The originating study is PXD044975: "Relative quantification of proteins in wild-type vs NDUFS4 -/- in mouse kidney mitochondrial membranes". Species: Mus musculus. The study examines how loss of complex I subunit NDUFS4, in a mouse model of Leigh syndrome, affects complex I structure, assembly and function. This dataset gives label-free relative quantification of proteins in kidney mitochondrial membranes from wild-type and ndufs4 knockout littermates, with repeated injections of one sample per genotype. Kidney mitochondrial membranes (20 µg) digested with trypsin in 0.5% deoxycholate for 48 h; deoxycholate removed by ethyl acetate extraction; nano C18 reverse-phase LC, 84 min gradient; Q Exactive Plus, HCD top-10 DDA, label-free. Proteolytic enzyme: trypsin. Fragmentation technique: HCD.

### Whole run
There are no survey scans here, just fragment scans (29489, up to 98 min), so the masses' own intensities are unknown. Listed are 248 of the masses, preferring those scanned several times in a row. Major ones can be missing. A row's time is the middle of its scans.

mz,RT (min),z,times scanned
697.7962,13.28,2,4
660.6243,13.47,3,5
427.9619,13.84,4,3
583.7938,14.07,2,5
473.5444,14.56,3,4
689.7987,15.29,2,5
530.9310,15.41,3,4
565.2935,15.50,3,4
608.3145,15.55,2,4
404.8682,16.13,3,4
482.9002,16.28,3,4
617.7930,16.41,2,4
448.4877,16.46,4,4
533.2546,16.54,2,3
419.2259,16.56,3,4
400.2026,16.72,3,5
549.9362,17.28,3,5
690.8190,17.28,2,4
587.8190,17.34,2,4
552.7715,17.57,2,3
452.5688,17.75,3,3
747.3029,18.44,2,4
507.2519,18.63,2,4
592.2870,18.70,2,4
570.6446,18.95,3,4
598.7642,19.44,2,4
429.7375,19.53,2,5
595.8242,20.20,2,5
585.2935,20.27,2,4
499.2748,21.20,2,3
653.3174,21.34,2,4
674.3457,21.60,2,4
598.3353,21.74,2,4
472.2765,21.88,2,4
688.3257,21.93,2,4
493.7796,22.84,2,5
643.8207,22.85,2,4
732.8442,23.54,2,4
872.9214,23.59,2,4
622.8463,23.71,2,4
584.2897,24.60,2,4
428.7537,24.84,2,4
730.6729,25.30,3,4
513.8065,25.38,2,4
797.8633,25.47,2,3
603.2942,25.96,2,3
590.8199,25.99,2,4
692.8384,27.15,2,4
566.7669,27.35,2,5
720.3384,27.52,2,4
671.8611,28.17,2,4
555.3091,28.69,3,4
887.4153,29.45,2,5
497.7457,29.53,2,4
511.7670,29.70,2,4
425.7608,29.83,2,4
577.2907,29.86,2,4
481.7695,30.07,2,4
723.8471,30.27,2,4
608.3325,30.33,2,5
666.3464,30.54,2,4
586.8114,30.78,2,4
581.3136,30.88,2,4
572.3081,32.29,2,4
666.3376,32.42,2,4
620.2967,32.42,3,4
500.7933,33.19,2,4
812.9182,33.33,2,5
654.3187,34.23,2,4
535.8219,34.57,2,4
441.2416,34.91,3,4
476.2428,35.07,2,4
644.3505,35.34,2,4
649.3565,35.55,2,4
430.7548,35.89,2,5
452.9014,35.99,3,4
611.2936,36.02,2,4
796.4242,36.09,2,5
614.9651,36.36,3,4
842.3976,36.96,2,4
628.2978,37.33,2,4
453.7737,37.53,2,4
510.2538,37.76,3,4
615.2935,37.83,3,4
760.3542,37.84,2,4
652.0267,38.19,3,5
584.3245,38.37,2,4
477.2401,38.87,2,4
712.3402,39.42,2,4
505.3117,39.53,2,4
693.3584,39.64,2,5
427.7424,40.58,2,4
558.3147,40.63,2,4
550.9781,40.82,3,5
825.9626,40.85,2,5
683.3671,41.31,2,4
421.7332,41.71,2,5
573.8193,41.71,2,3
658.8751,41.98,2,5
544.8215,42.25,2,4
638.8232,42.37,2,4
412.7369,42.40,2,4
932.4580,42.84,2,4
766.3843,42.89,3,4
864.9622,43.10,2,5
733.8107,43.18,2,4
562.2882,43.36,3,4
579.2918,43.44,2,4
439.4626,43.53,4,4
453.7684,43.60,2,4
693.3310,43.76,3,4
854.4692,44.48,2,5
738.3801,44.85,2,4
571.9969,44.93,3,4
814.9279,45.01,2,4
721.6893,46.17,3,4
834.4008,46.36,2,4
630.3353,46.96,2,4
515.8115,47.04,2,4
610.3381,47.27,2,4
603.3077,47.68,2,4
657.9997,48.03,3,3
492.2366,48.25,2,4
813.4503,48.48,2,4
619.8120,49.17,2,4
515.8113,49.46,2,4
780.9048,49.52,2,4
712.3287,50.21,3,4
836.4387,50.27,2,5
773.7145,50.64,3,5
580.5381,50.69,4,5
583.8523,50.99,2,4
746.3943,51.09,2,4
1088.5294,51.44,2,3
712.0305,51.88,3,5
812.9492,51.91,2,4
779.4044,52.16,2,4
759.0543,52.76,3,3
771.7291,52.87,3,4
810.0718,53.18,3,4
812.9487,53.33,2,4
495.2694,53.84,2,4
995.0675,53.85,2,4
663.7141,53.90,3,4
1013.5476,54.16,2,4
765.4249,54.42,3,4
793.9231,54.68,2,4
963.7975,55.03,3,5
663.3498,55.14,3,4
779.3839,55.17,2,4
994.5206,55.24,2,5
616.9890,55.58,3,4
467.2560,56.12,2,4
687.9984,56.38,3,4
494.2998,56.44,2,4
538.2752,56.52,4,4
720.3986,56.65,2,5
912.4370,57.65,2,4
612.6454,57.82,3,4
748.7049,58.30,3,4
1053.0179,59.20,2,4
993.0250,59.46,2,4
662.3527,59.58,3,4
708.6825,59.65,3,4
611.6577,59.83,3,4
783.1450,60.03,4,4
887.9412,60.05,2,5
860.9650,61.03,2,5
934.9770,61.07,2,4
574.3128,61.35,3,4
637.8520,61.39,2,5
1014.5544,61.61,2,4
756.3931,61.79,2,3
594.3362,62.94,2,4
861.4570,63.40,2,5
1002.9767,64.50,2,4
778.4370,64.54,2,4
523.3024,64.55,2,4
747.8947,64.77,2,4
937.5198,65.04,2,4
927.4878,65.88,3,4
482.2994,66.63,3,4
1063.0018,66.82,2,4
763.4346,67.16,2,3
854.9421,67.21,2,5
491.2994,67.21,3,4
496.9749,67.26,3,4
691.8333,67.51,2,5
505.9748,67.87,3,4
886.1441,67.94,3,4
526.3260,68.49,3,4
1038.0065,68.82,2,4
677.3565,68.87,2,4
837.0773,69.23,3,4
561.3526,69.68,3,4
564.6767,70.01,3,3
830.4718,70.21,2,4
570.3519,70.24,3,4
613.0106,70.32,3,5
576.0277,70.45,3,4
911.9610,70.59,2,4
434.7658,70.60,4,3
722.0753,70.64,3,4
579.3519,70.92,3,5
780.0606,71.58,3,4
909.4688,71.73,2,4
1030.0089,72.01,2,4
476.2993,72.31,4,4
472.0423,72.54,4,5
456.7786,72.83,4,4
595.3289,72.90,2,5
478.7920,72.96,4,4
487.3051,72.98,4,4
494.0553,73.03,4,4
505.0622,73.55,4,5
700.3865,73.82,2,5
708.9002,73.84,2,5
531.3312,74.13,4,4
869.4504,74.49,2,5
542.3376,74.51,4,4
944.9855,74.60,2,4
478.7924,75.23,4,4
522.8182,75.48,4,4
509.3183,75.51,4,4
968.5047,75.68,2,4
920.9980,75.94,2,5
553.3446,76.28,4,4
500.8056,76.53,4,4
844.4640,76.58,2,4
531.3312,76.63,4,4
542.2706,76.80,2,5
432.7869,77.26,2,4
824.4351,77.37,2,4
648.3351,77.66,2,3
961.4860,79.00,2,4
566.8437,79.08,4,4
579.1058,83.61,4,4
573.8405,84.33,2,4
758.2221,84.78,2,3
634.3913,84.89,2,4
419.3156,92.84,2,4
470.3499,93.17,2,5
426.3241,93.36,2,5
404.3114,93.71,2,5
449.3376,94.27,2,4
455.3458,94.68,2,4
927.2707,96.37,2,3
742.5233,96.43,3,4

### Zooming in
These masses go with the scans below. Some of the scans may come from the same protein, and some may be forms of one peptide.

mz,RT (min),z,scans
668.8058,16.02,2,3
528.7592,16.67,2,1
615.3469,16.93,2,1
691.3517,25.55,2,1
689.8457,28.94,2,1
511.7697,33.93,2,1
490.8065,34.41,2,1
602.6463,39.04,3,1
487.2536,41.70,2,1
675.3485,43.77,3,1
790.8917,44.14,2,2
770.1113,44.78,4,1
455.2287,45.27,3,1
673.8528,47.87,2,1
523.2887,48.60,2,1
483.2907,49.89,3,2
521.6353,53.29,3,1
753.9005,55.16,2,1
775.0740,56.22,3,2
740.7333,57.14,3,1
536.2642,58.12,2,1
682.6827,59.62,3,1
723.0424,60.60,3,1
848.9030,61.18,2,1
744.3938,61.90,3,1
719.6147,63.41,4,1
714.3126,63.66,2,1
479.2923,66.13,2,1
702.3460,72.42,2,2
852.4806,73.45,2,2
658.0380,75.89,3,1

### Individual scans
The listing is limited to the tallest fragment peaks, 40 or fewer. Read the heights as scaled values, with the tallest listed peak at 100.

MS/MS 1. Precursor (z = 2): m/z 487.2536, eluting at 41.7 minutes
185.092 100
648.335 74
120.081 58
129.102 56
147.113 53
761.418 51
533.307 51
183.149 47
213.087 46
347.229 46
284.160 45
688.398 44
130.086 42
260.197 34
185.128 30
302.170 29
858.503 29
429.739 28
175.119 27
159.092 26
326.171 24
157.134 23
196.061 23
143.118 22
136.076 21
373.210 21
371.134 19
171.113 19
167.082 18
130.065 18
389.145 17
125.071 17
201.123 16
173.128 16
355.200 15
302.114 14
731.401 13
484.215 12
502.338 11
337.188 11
Best match: DPIDWSLK
Estimated probability: 0.99
Other candidates: none in contention
Assignments: [(185.092, "a2"), (648.335, "y5"), (129.102, "y1-H2O"), (147.113, "y1"), (761.418, "y6"), (533.307, "y4"), (213.087, "b2"), (347.229, "y3"), (130.086, "y1-NH3"), (260.197, "y2"), (429.739, "y7++"), (159.092, "imm W"), (326.171, "b3"), (371.134, "int DWS-H2O"), (389.145, "int DWS"), (201.123, "int SL"), (173.128, "int SL-CO"), (302.114, "int DW")]

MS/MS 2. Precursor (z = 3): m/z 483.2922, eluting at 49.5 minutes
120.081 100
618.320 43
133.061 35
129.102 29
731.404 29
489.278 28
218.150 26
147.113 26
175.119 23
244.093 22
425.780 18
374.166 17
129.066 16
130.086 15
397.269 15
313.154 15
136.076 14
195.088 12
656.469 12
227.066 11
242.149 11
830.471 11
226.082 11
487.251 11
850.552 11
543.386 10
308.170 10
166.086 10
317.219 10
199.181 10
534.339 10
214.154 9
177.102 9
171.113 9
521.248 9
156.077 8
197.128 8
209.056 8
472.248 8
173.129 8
Best match: DQQLLGHLLLVAK
Estimated probability: 0.99
Other candidates: none in contention
Assignments: [(129.102, "y1-H2O"), (218.150, "y2"), (147.113, "y1"), (244.093, "b2"), (425.780, "y8++"), (130.086, "y1-NH3"), (397.269, "y7++"), (656.469, "y6"), (227.066, "b2-NH3"), (226.082, "b2-H2O"), (850.552, "y8"), (543.386, "y5"), (308.170, "int LGH"), (317.219, "y3")]

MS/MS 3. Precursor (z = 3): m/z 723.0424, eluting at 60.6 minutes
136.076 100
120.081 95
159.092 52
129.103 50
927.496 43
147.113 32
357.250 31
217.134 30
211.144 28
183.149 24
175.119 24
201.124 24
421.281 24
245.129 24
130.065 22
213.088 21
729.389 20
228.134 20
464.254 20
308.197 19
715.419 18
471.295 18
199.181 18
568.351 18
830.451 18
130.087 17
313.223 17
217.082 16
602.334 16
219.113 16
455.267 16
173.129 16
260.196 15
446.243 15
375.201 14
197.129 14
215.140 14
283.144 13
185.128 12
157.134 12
Best match: FPPLISINENDPDLMNPIK
Estimated probability: 0.99
Other candidates: none in contention
Assignments: [(120.081, "imm F"), (129.103, "y1-H2O"), (927.496, "y8"), (147.113, "y1"), (357.250, "y3"), (217.134, "a2"), (211.144, "int PL"), (183.149, "int PL-CO"), (201.124, "int IS"), (421.281, "int PPLI"), (245.129, "b2"), (213.088, "int DP"), (228.134, "int IN"), (464.254, "y8++"), (308.197, "int PPL"), (715.419, "y6"), (471.295, "y4"), (568.351, "b5"), (830.451, "y7"), (130.087, "y1-NH3"), (602.334, "y5"), (455.267, "b4"), (173.129, "int IS-CO"), (260.196, "y2")]

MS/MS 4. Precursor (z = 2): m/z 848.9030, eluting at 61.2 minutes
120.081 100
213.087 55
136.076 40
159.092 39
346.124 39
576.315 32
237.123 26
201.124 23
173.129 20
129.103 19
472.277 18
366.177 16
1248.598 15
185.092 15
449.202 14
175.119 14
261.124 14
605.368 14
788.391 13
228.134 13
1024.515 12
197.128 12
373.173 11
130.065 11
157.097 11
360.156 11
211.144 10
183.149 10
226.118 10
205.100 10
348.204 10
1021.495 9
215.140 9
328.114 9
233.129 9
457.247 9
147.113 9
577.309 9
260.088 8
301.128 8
Best match: LSGDWNPLHIDPDFA
Estimated probability: 0.75
Other candidates: none in contention
Assignments: [(120.081, "imm F"), (159.092, "imm W"), (576.315, "int PLHID"), (237.123, "y2"), (201.124, "b2"), (173.129, "a2"), (366.177, "int HID"), (1248.598, "b11"), (449.202, "y4"), (1024.515, "y9"), (373.173, "b4"), (360.156, "int PDF"), (348.204, "int PLH"), (328.114, "int DPD"), (260.088, "int SGD")]

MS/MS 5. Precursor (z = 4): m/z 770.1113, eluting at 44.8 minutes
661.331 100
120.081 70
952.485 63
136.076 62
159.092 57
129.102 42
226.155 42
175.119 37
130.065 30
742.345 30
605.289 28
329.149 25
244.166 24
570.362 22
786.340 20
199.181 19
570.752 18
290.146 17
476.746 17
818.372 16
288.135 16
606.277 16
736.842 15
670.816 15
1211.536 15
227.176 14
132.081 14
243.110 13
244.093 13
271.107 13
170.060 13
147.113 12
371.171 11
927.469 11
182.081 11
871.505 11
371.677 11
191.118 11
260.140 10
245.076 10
Best match: WTTAPKPTMADELYDQNYPIHSVEDR
Estimated probability: 0.90
Other candidates: none in contention
Assignments: [(952.485, "y8"), (136.076, "imm Y"), (159.092, "imm W"), (226.155, "int PK"), (175.119, "y1"), (742.345, "y6"), (605.289, "y5"), (290.146, "y2"), (476.746, "y8++"), (818.372, "y13++"), (288.135, "b2"), (736.842, "y12++"), (670.816, "y11-NH3++"), (243.110, "int QN"), (244.093, "int DQ"), (371.171, "b3-H2O"), (371.677, "y6++"), (260.140, "a2"), (245.076, "int DE")]

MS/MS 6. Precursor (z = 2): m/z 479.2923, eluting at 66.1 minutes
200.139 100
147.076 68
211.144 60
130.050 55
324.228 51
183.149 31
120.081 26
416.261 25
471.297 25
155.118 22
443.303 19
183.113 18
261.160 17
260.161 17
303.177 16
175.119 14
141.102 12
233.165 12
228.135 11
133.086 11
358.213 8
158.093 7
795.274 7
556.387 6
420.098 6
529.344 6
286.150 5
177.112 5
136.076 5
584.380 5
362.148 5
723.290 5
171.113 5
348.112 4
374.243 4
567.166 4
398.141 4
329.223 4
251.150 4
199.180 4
Best match: not identified

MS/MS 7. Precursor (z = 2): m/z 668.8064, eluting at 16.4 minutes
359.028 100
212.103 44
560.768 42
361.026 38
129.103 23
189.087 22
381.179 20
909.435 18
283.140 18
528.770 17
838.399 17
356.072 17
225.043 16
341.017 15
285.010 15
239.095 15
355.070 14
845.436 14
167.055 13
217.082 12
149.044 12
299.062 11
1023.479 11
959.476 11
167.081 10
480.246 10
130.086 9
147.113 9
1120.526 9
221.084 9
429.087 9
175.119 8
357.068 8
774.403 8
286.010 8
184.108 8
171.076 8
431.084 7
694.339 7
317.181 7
Best match: SEPNAGSDVVSM[+15.9949]K
Estimated probability: 0.99
Other candidates: none in contention
Assignments: [(560.768, "y11++"), (129.103, "y1-H2O"), (189.087, "a2"), (381.179, "y3"), (909.435, "y9"), (283.140, "int PNA"), (528.770, "y11-CH4SO++"), (838.399, "y8"), (845.436, "y9-CH4SO"), (217.082, "b2"), (1023.479, "y10"), (959.476, "y10-CH4SO"), (480.246, "y4"), (130.086, "y1-NH3"), (147.113, "y1"), (1120.526, "y11"), (774.403, "y8-CH4SO"), (694.339, "y6"), (317.181, "y3-CH4SO")]

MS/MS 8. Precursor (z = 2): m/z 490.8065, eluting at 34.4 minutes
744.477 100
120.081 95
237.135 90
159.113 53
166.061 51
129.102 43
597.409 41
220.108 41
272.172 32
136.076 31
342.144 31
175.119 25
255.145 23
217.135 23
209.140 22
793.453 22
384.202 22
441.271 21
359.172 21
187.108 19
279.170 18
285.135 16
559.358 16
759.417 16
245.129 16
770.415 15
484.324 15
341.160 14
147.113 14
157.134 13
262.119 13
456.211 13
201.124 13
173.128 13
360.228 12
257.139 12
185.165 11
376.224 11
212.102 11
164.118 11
Best match: VHFLVIPR
Estimated probability: 0.99
Other candidates: none in contention
Assignments: [(744.477, "y6"), (120.081, "imm F"), (237.135, "b2"), (597.409, "y5"), (272.172, "y2"), (175.119, "y1"), (255.145, "y2-NH3"), (209.140, "a2"), (384.202, "b3"), (441.271, "y7++"), (285.135, "int HF"), (484.324, "y4"), (360.228, "int FLV"), (257.139, "int HF-CO")]

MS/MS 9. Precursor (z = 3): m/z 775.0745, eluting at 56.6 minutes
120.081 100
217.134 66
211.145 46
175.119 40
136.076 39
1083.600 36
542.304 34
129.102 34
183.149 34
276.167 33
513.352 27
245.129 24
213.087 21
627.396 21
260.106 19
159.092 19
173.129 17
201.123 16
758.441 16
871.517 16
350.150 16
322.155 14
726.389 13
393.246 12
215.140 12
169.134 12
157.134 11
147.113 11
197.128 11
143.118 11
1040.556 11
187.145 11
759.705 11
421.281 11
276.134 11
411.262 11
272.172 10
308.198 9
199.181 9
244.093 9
Against scan 3, the neutral mass is about 156.10 Da heavier. Recurring here: scan 3's b2. Shifted by that mass: that scan's y3 to 513.352 (y4 here), y4 to 627.396 (y5 here), y5 to 758.441 (y6 here), y6 to 871.517 (y7 here), y8 to 1083.600 (y9 here).
Best match: FPPLISINENDPDLMNPIKR
Estimated probability: 0.90
Other candidates: none in contention
Assignments: [(120.081, "imm F"), (217.134, "a2"), (211.145, "int PL"), (175.119, "y1"), (1083.600, "y9"), (542.304, "y9++"), (183.149, "int PL-CO"), (513.352, "y4"), (245.129, "b2"), (213.087, "int DP"), (627.396, "y5"), (173.129, "int IS-CO"), (201.123, "int IS"), (758.441, "y6"), (871.517, "y7"), (421.281, "int PPLI"), (411.262, "int PLIS"), (308.198, "int PPL"), (244.093, "int NE")]

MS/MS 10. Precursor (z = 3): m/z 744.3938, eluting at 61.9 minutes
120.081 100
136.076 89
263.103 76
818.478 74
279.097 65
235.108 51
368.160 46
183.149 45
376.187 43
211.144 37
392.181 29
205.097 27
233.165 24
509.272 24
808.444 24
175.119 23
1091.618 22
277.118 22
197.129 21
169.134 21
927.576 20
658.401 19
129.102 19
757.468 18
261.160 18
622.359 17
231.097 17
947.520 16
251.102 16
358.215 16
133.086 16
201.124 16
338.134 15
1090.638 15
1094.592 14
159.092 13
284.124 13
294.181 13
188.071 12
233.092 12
Best match: EEPLFPADELYGIVGANLKR
Estimated probability: 0.90
Other candidates: none in contention
Assignments: [(120.081, "imm F"), (136.076, "imm Y"), (808.444, "y15++"), (175.119, "y1"), (927.576, "y9"), (658.401, "y6"), (757.468, "y7"), (231.097, "a2"), (358.215, "int PLF"), (338.134, "b3-H2O"), (1090.638, "y10"), (284.124, "int PAD")]

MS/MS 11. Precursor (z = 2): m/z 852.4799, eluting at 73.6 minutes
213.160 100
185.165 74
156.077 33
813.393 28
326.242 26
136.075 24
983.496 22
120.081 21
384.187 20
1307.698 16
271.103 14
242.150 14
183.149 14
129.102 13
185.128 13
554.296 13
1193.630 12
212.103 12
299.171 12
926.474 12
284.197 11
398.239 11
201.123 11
Best match: LVLAGGPLGIMQAVLDH
Estimated probability: 0.99
Other candidates: none in contention
Assignments: [(213.160, "b2"), (185.165, "a2"), (156.077, "y1"), (813.393, "y7"), (326.242, "b3"), (983.496, "y9"), (384.187, "y3"), (271.103, "y2"), (242.150, "int LAG"), (185.128, "int LA"), (554.296, "y5"), (1193.630, "y11"), (212.103, "int GGP"), (299.171, "int QAV"), (926.474, "y8"), (284.197, "int VLA")]

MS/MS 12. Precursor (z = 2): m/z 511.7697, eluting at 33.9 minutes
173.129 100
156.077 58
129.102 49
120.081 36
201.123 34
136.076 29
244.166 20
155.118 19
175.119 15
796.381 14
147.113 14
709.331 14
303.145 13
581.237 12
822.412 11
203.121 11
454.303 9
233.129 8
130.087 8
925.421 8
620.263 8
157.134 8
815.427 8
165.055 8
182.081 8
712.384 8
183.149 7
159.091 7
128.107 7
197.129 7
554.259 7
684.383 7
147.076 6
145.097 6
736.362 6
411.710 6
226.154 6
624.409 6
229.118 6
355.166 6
Best match: SIIKDYFH
Estimated probability: 0.98
Other candidates: none in contention
Assignments: [(173.129, "a2"), (156.077, "y1"), (120.081, "imm F"), (201.123, "b2"), (136.076, "imm Y"), (709.331, "y5"), (303.145, "y2"), (581.237, "y4"), (822.412, "y6"), (554.259, "int KDYF"), (411.710, "y6++"), (355.166, "y5++")]

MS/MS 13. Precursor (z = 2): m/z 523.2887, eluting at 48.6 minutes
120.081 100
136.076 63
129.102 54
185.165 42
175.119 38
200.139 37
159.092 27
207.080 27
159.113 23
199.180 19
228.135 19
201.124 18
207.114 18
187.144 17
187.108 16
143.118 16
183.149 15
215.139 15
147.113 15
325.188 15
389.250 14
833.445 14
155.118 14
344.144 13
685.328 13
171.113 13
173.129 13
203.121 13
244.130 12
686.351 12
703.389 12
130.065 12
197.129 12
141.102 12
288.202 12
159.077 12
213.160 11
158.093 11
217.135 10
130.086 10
Best match: NITQIAVVMG
Estimated probability: 0.30
Other candidates: none in contention
Assignments: [(200.139, "a2"), (207.080, "y2"), (228.135, "b2")]

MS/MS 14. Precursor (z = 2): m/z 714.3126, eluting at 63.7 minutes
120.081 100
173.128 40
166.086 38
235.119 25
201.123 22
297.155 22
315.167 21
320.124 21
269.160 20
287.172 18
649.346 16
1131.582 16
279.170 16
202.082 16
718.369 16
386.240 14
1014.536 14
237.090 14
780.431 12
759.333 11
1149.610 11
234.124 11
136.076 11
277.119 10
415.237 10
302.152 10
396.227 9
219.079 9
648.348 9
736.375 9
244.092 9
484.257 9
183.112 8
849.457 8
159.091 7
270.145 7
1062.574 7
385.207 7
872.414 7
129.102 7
Best match: LGVDQMDLFGDMS
Estimated probability: 0.85
Other candidates: none in contention
Assignments: [(120.081, "imm F"), (320.124, "int FGD"), (237.090, "y2"), (759.333, "b7"), (219.079, "y2-H2O"), (385.207, "b4"), (872.414, "b8")]

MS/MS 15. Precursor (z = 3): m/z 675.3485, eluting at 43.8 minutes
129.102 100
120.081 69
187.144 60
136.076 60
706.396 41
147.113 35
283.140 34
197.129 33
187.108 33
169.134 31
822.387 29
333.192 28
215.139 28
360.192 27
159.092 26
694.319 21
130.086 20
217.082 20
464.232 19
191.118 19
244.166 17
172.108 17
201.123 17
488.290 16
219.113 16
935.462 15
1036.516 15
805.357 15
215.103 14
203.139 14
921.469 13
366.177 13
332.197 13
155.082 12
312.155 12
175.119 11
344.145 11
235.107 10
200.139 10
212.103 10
Best match: FAKPVYPGQTLQTEMWK
Estimated probability: 0.99
Other candidates: none in contention
Assignments: [(129.102, "y1-H2O"), (120.081, "imm F"), (187.144, "int TL-CO"), (136.076, "imm Y"), (706.396, "b6"), (147.113, "y1"), (283.140, "int PGQ"), (197.129, "int PV"), (169.134, "int PV-CO"), (822.387, "y6"), (333.192, "y2"), (215.139, "int TL"), (360.192, "int PVY"), (159.092, "imm W"), (694.319, "y5"), (130.086, "y1-NH3"), (464.232, "y3"), (191.118, "a2"), (488.290, "int KPVY"), (219.113, "b2"), (935.462, "y7"), (1036.516, "y8"), (805.357, "y6-NH3"), (155.082, "int PG"), (200.139, "int AK")]

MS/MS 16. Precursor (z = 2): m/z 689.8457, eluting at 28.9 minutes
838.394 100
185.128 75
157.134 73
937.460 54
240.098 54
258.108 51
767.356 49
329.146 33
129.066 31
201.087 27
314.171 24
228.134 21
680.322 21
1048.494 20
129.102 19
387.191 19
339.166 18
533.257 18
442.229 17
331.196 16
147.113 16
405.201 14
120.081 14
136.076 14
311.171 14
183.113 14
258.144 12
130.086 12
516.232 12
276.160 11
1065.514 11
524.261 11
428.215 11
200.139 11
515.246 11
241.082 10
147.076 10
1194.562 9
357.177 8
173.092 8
Best match: IAEQVASFQEEK
Estimated probability: 0.99
Other candidates: none in contention
Assignments: [(838.394, "y7"), (185.128, "b2"), (157.134, "a2"), (937.460, "y8"), (240.098, "int EQ-H2O"), (258.108, "int EQ"), (767.356, "y6"), (329.146, "int AEQ"), (201.087, "int AE"), (314.171, "b3"), (228.134, "int QV"), (680.322, "y5"), (1048.494, "y9-NH3"), (129.102, "y1-H2O"), (387.191, "y3-H2O"), (339.166, "int EQV-H2O"), (533.257, "y4"), (442.229, "b4"), (147.113, "y1"), (405.201, "y3"), (120.081, "imm F"), (258.144, "y2-H2O"), (130.086, "y1-NH3"), (516.232, "y4-NH3"), (1065.514, "y9"), (428.215, "int AEQV"), (200.139, "int QV-CO"), (515.246, "y4-H2O"), (1194.562, "y10"), (357.177, "int EQV"), (173.092, "int AE-CO")]

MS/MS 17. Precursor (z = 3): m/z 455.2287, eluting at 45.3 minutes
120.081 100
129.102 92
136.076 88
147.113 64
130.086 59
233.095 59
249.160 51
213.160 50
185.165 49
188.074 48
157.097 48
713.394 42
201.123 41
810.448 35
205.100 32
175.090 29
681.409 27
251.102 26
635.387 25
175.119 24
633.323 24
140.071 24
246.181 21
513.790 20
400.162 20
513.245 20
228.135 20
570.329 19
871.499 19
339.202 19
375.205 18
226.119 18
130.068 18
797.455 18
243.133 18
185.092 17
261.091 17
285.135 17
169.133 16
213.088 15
Best match: METMDFHLLVK
Estimated probability: 0.90
Other candidates: none in contention
Assignments: [(120.081, "imm F"), (129.102, "y1-H2O"), (147.113, "y1"), (130.086, "y1-NH3"), (233.095, "a2"), (246.181, "y2"), (400.162, "int DFH"), (513.245, "int DFHL"), (871.499, "y7"), (261.091, "b2")]

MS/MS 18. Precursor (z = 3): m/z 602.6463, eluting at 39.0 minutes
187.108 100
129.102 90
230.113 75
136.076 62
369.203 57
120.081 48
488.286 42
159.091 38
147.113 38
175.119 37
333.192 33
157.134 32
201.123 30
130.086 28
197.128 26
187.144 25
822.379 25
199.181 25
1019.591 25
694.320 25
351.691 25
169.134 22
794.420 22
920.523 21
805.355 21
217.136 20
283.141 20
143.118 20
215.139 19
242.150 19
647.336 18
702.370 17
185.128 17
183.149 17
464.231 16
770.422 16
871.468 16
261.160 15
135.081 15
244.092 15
Against scan 15, this peptide measures about 218.11 Da lighter. The peaks in common include scan 15's y1, y2, y3, y5 and y6. Moved by the same mass: scan 15's b6 to 488.286 (b4 here).
Best match: KPVYPGQTLQTEMWK
Estimated probability: 0.99
Other candidates: none in contention
Assignments: [(129.102, "y1-H2O"), (136.076, "imm Y"), (488.286, "b4"), (159.091, "imm W"), (147.113, "y1"), (333.192, "y2"), (130.086, "y1-NH3"), (822.379, "y6"), (694.320, "y5"), (805.355, "y6-NH3"), (283.141, "int PGQ"), (464.231, "y3"), (770.422, "b7"), (871.468, "b8")]

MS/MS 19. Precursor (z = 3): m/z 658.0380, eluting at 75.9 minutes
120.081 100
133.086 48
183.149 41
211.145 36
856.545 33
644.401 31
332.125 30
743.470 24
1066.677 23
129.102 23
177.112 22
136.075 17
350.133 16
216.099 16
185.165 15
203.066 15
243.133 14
Best match: DSFLETNVPLLVLIEAAK
Estimated probability: 0.90
Other candidates: none in contention
Assignments: [(120.081, "imm F"), (183.149, "int PL-CO"), (211.145, "int PL"), (856.545, "y8"), (644.401, "y6"), (332.125, "b3-H2O"), (743.470, "y7"), (1066.677, "y10"), (129.102, "y1-H2O"), (350.133, "b3"), (216.099, "int TN"), (203.066, "b2"), (243.133, "int LE")]

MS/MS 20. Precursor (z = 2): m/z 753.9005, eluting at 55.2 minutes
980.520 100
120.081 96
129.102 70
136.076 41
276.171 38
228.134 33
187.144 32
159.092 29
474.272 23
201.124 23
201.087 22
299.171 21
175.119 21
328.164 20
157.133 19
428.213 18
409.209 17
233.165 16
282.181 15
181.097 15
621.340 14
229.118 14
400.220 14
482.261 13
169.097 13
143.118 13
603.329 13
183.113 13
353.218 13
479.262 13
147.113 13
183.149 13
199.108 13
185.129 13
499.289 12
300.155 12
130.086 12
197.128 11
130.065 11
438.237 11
Best match: GGLAEVPGLSFNFAK
Estimated probability: 0.90
Other candidates: none in contention
Assignments: [(980.520, "y9"), (120.081, "imm F"), (129.102, "y1-H2O"), (228.134, "b3"), (201.124, "y2-NH3"), (299.171, "b4"), (428.213, "b5"), (400.220, "a5"), (479.262, "y4"), (147.113, "y1"), (300.155, "int AEV"), (130.086, "y1-NH3")]

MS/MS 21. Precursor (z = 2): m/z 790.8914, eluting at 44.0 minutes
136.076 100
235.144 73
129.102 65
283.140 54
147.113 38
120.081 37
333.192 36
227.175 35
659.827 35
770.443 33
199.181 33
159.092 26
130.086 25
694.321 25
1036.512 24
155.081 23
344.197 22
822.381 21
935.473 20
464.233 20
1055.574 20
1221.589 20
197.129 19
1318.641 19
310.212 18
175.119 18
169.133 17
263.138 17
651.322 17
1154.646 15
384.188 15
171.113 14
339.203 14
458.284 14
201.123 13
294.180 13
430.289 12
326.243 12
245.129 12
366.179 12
Compared with scan 18, this peptide measures about 225.15 Da lighter. Shared peaks include scan 18's y1, y2, y3, y5 and y6. Shifted by that mass: that scan's b4 to 263.138 (b2 here).
Best match: VYPGQTLQTEMWK
Estimated probability: 0.99
Other candidates: none in contention
Assignments: [(136.076, "imm Y"), (235.144, "a2"), (129.102, "y1-H2O"), (283.140, "int PGQ"), (147.113, "y1"), (333.192, "y2"), (659.827, "y11++"), (159.092, "imm W"), (130.086, "y1-NH3"), (694.321, "y5"), (1036.512, "y8"), (155.081, "int PG"), (822.381, "y6"), (935.473, "y7"), (464.233, "y3"), (1221.589, "y10"), (1318.641, "y11"), (263.138, "b2"), (651.322, "y11-NH3++"), (384.188, "int PGQT"), (245.129, "b2-H2O")]

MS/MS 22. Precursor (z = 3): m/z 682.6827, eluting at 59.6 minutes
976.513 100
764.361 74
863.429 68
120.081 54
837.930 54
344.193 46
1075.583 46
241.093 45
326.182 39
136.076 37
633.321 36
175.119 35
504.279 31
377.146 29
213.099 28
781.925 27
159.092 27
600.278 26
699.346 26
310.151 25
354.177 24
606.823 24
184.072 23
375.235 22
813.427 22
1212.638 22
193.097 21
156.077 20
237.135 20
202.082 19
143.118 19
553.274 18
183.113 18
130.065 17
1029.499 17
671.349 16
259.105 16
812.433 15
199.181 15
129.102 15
Best match: GGSGLGYLEHVLVMEEISR
Estimated probability: 0.99
Other candidates: none in contention
Assignments: [(976.513, "y8"), (764.361, "y6"), (863.429, "y7"), (837.930, "y14++"), (1075.583, "y9"), (241.093, "b4-H2O"), (136.076, "imm Y"), (633.321, "y5"), (175.119, "y1"), (504.279, "y4"), (354.177, "b5-H2O"), (606.823, "y10++"), (184.072, "b3-H2O"), (375.235, "y3"), (1212.638, "y10"), (237.135, "int HV"), (202.082, "b3"), (671.349, "y11++"), (259.105, "b4")]

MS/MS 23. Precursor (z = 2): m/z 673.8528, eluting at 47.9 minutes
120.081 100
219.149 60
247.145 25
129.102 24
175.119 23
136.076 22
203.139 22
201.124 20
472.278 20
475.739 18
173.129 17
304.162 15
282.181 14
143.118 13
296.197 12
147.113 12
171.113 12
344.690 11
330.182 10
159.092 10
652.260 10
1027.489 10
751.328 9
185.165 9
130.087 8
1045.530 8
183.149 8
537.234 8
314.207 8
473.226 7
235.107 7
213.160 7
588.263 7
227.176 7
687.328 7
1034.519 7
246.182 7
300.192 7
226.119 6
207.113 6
Best match: ISVMGGEQAATVLA
Estimated probability: 0.60
Other candidates: none in contention
Assignments: [(203.139, "y2"), (201.124, "b2"), (173.129, "a2"), (282.181, "b3-H2O"), (1027.489, "b11-H2O"), (300.192, "b3")]

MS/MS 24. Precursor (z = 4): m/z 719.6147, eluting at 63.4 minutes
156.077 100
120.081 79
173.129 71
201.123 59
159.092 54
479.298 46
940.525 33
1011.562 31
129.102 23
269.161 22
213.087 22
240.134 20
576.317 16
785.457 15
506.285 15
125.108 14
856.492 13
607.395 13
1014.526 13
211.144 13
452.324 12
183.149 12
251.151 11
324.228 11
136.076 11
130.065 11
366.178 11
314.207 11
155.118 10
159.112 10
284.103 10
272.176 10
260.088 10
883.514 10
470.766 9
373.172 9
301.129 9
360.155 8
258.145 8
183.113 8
Best match: LSGDWNPLHIDPDFASVAGFEKPILH
Estimated probability: 0.90
Other candidates: none in contention
Assignments: [(156.077, "y1"), (120.081, "imm F"), (173.129, "a2"), (201.123, "b2"), (159.092, "imm W"), (479.298, "y4"), (940.525, "y8"), (1011.562, "y9"), (269.161, "y2"), (213.087, "int DP"), (240.134, "b3-H2O"), (576.317, "int PLHID"), (506.285, "y9++"), (607.395, "y5"), (211.144, "int PL"), (452.324, "int KPIL"), (183.149, "int PL-CO"), (251.151, "y2-H2O"), (324.228, "int PIL"), (366.178, "int HID"), (260.088, "int SGD"), (470.766, "y8++"), (373.172, "b4"), (301.129, "int WN"), (360.155, "int PDF"), (258.145, "b3"), (183.113, "b2-H2O")]

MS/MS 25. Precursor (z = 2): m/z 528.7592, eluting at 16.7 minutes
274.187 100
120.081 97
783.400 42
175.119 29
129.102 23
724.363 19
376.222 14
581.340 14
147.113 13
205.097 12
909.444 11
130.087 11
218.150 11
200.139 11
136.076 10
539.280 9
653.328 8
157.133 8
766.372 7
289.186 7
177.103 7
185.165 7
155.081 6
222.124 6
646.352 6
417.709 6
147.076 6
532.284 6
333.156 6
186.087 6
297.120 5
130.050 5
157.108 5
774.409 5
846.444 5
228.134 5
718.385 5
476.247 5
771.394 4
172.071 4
Best match: FGQANYSAAK
Estimated probability: 0.99
Other candidates: none in contention
Assignments: [(120.081, "imm F"), (129.102, "y1-H2O"), (724.363, "y7"), (376.222, "y4"), (147.113, "y1"), (205.097, "b2"), (909.444, "y9"), (130.087, "y1-NH3"), (218.150, "y2"), (200.139, "y2-H2O"), (136.076, "imm Y"), (539.280, "y5"), (653.328, "y6"), (289.186, "y3"), (177.103, "a2"), (417.709, "y8-H2O++"), (333.156, "b3"), (186.087, "int GQ")]

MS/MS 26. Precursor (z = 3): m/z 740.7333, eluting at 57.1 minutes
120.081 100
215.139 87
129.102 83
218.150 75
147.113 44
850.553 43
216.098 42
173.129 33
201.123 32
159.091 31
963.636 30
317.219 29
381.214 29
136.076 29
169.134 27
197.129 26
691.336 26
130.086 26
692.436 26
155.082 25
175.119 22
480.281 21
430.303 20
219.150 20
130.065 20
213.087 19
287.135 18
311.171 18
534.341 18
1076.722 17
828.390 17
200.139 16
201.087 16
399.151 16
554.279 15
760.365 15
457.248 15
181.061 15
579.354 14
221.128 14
Against scan 2, the neutral mass is about 772.32 Da heavier. Recurring here: that scan's y1, y2, y3 and y8.
Best match: ISQAEEDDQQLLGHLLLVAK
Estimated probability: 0.90
Other candidates: none in contention
Assignments: [(129.102, "y1-H2O"), (218.150, "y2"), (147.113, "y1"), (850.553, "y8"), (173.129, "a2"), (201.123, "b2"), (963.636, "y9"), (317.219, "y3"), (130.086, "y1-NH3"), (430.303, "y4"), (287.135, "int SQA"), (311.171, "b3-H2O"), (1076.722, "y10"), (200.139, "y2-H2O")]

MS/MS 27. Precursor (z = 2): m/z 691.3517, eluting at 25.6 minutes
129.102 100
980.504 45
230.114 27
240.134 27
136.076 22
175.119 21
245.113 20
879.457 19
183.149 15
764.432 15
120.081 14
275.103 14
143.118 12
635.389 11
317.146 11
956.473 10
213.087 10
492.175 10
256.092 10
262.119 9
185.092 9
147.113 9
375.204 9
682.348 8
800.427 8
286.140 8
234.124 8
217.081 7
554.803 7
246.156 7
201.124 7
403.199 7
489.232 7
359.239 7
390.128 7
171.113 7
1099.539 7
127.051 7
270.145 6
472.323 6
Best match: GSEKTDEYLLAR
Estimated probability: 0.99
Other candidates: none in contention
Assignments: [(980.504, "y8"), (136.076, "imm Y"), (175.119, "y1"), (879.457, "y7"), (764.432, "y6"), (635.389, "y5"), (256.092, "b3-H2O"), (682.348, "parent-H2O++"), (554.803, "y9++"), (246.156, "y2"), (359.239, "y3"), (127.051, "b2-H2O"), (472.323, "y4")]

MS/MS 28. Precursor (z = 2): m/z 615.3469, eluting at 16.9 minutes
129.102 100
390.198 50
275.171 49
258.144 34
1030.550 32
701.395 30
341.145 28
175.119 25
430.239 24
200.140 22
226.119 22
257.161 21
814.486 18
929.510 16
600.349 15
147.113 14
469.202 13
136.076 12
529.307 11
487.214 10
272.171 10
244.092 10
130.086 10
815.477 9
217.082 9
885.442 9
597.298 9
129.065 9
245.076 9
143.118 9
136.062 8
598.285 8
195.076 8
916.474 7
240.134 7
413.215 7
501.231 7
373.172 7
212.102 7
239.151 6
Best match: AKTDLTAVPASR
Estimated probability: 0.99
Other candidates: none in contention
Assignments: [(1030.550, "y10"), (701.395, "b7"), (175.119, "y1"), (430.239, "y4"), (200.140, "b2"), (814.486, "y8"), (929.510, "y9"), (600.349, "y6"), (529.307, "b5"), (413.215, "y4-NH3")]

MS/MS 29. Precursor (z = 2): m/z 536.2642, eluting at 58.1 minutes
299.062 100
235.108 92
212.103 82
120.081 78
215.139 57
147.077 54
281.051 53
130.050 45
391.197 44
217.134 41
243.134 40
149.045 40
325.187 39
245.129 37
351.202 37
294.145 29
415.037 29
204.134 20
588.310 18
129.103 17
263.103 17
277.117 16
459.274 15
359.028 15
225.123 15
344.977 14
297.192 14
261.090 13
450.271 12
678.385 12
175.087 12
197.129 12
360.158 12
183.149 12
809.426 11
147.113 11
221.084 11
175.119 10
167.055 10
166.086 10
Best match: DFMEVVFGK
Estimated probability: 0.95
Other candidates: none in contention
Assignments: [(235.108, "a2"), (120.081, "imm F"), (351.202, "y3"), (204.134, "y2"), (129.103, "y1-H2O"), (263.103, "b2"), (450.271, "y4"), (678.385, "y6"), (360.158, "int MEV"), (809.426, "y7"), (147.113, "y1")]

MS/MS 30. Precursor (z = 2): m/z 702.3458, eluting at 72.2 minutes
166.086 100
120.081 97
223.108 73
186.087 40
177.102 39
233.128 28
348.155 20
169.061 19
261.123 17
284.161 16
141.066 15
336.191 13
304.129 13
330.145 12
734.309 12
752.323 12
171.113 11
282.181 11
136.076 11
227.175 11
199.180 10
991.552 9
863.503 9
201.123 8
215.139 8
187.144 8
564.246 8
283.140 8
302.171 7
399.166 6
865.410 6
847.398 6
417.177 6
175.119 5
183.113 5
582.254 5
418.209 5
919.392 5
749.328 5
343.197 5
Best match: ANPYSSFSTLLGF
Estimated probability: 0.80
Other candidates: none in contention
Assignments: [(166.086, "y1"), (120.081, "imm F"), (223.108, "y2"), (186.087, "b2"), (233.128, "int PY-CO"), (348.155, "int PYS"), (169.061, "b2-NH3"), (261.123, "int PY"), (284.161, "int STL-H2O"), (336.191, "y3"), (330.145, "int PYS-H2O"), (171.113, "int LG"), (136.076, "imm Y"), (227.175, "int LL"), (199.180, "int LL-CO"), (215.139, "int TL"), (187.144, "int TL-CO"), (283.140, "b3"), (302.171, "int STL"), (582.254, "int PYSSF"), (749.328, "b7-H2O")]

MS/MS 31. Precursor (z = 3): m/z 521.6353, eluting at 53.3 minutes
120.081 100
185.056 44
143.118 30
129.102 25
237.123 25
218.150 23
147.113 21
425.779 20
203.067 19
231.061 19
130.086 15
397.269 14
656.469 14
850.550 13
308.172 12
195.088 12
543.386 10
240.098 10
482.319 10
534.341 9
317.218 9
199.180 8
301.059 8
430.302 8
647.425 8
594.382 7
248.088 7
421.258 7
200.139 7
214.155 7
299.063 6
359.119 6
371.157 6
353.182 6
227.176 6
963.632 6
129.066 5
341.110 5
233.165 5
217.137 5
Against scan 2, this peptide measures about 115.03 Da heavier. Shared peaks include scan 2's y1, y2, y3, y5, y6, y7++, y8 and y8++. Moved by the same mass: that scan's b2 to 359.119 (b3 here).
Best match: DDQQLLGHLLLVAK
Estimated probability: 0.99
Other candidates: none in contention
Assignments: [(129.102, "y1-H2O"), (218.150, "y2"), (147.113, "y1"), (425.779, "y8++"), (203.067, "a2"), (231.061, "b2"), (130.086, "y1-NH3"), (397.269, "y7++"), (656.469, "y6"), (850.550, "y8"), (308.172, "int LGH"), (543.386, "y5"), (482.319, "y9++"), (317.218, "y3"), (430.302, "y4"), (594.382, "y11-NH3++"), (421.258, "int LLGH"), (200.139, "y2-H2O"), (359.119, "b3"), (963.632, "y9"), (341.110, "b3-H2O")]

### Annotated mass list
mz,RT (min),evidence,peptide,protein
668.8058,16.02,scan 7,SEPNAGSDVVSM[+15.9949]K,Ivd
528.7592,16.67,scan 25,FGQANYSAAK,Hsd17b4
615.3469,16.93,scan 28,AKTDLTAVPASR,Ivd
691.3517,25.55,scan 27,GSEKTDEYLLAR,Dab2
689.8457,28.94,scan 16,IAEQVASFQEEK,Ctnna1
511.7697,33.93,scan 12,SIIKDYFH,Gatm
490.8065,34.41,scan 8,VHFLVIPR,Hint2
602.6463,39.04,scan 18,KPVYPGQTLQTEMWK,Hsd17b4
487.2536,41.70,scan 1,DPIDWSLK,Gatm
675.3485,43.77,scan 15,FAKPVYPGQTLQTEMWK,Hsd17b4
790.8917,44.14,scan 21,VYPGQTLQTEMWK,Hsd17b4
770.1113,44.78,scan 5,WTTAPKPTMADELYDQNYPIHSVEDR,Gatm
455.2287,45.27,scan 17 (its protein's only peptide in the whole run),METMDFHLLVK,Tmigd1 (rests on one peptide)
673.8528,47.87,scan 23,ISVMGGEQAATVLA (uncertain),"Mccc2, if the peptide is right"
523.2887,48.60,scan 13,NITQIAVVMG (only a guess),"Mccc2, if the peptide is right"
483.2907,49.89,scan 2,DQQLLGHLLLVAK,Hint2
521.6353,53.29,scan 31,DDQQLLGHLLLVAK,Hint2
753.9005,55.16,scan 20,GGLAEVPGLSFNFAK,Hsd17b4
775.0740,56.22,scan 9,FPPLISINENDPDLMNPIKR,Mtnd5
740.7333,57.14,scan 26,ISQAEEDDQQLLGHLLLVAK,Hint2
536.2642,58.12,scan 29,DFMEVVFGK,Hsd17b4
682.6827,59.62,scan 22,GGSGLGYLEHVLVMEEISR,Ivd
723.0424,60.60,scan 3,FPPLISINENDPDLMNPIK,Mtnd5
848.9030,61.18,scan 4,LSGDWNPLHIDPDFA (uncertain),"Hsd17b4, if the peptide is right"
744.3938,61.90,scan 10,EEPLFPADELYGIVGANLKR,Mccc2
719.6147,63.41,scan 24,LSGDWNPLHIDPDFASVAGFEKPILH,Hsd17b4
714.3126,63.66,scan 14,LGVDQMDLFGDMS,Dab2
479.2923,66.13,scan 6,not assigned,-
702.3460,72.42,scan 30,ANPYSSFSTLLGF (uncertain),"Mtnd5, if the peptide is right"
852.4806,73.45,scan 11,LVLAGGPLGIMQAVLDH,Ivd
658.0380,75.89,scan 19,DSFLETNVPLLVLIEAAK,Ctnna1 (or a close relative)

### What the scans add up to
- Scans 1, 5 and 12: 3 peptides of Glycine amidinotransferase, mitochondrial (Gatm, Q9D964). These scans cover residues 145-152, 198-205 and 210-235 of its 423 residues.
- Scans 2, 8, 26 and 31: 4 peptides of Adenosine 5'-monophosphoramidase HINT2 (Hint2, Q9D0S9). These scans cover residues 87-94 and 100-119 of its 163 residues.
- Scans 3 and 9: 2 peptides of NADH-ubiquinone oxidoreductase chain 5 (Mtnd5, P03921). These scans cover residues 437-456 of its 607 residues. Scan 30 may belong here too.
- Scans 7, 11, 22 and 28: 4 peptides of Isovaleryl-CoA dehydrogenase, mitochondrial (Ivd, Q9JHI5). These scans cover residues 100-118, 166-178, 210-221 and 286-302 of its 424 residues.
- Scans 14 and 27: 2 peptides of Disabled homolog 2 (Dab2, P98078). These scans cover residues 31-42 and 208-220 of its 766 residues.
- Scans 15, 18, 20, 21, 24, 25 and 29: 7 peptides of Peroxisomal multifunctional enzyme type 2 (Hsd17b4, P51660). These scans cover residues 159-168, 388-402, 506-531, 562-578 and 693-701 of its 735 residues. Scan 4 may belong here too.
- Scans 16 and 19: 2 peptides of Catenin alpha-1 (Ctnna1, P26231). These scans cover residues 392-409 and 684-695 of its 906 residues. 1 of the peptides could also come from a close relative.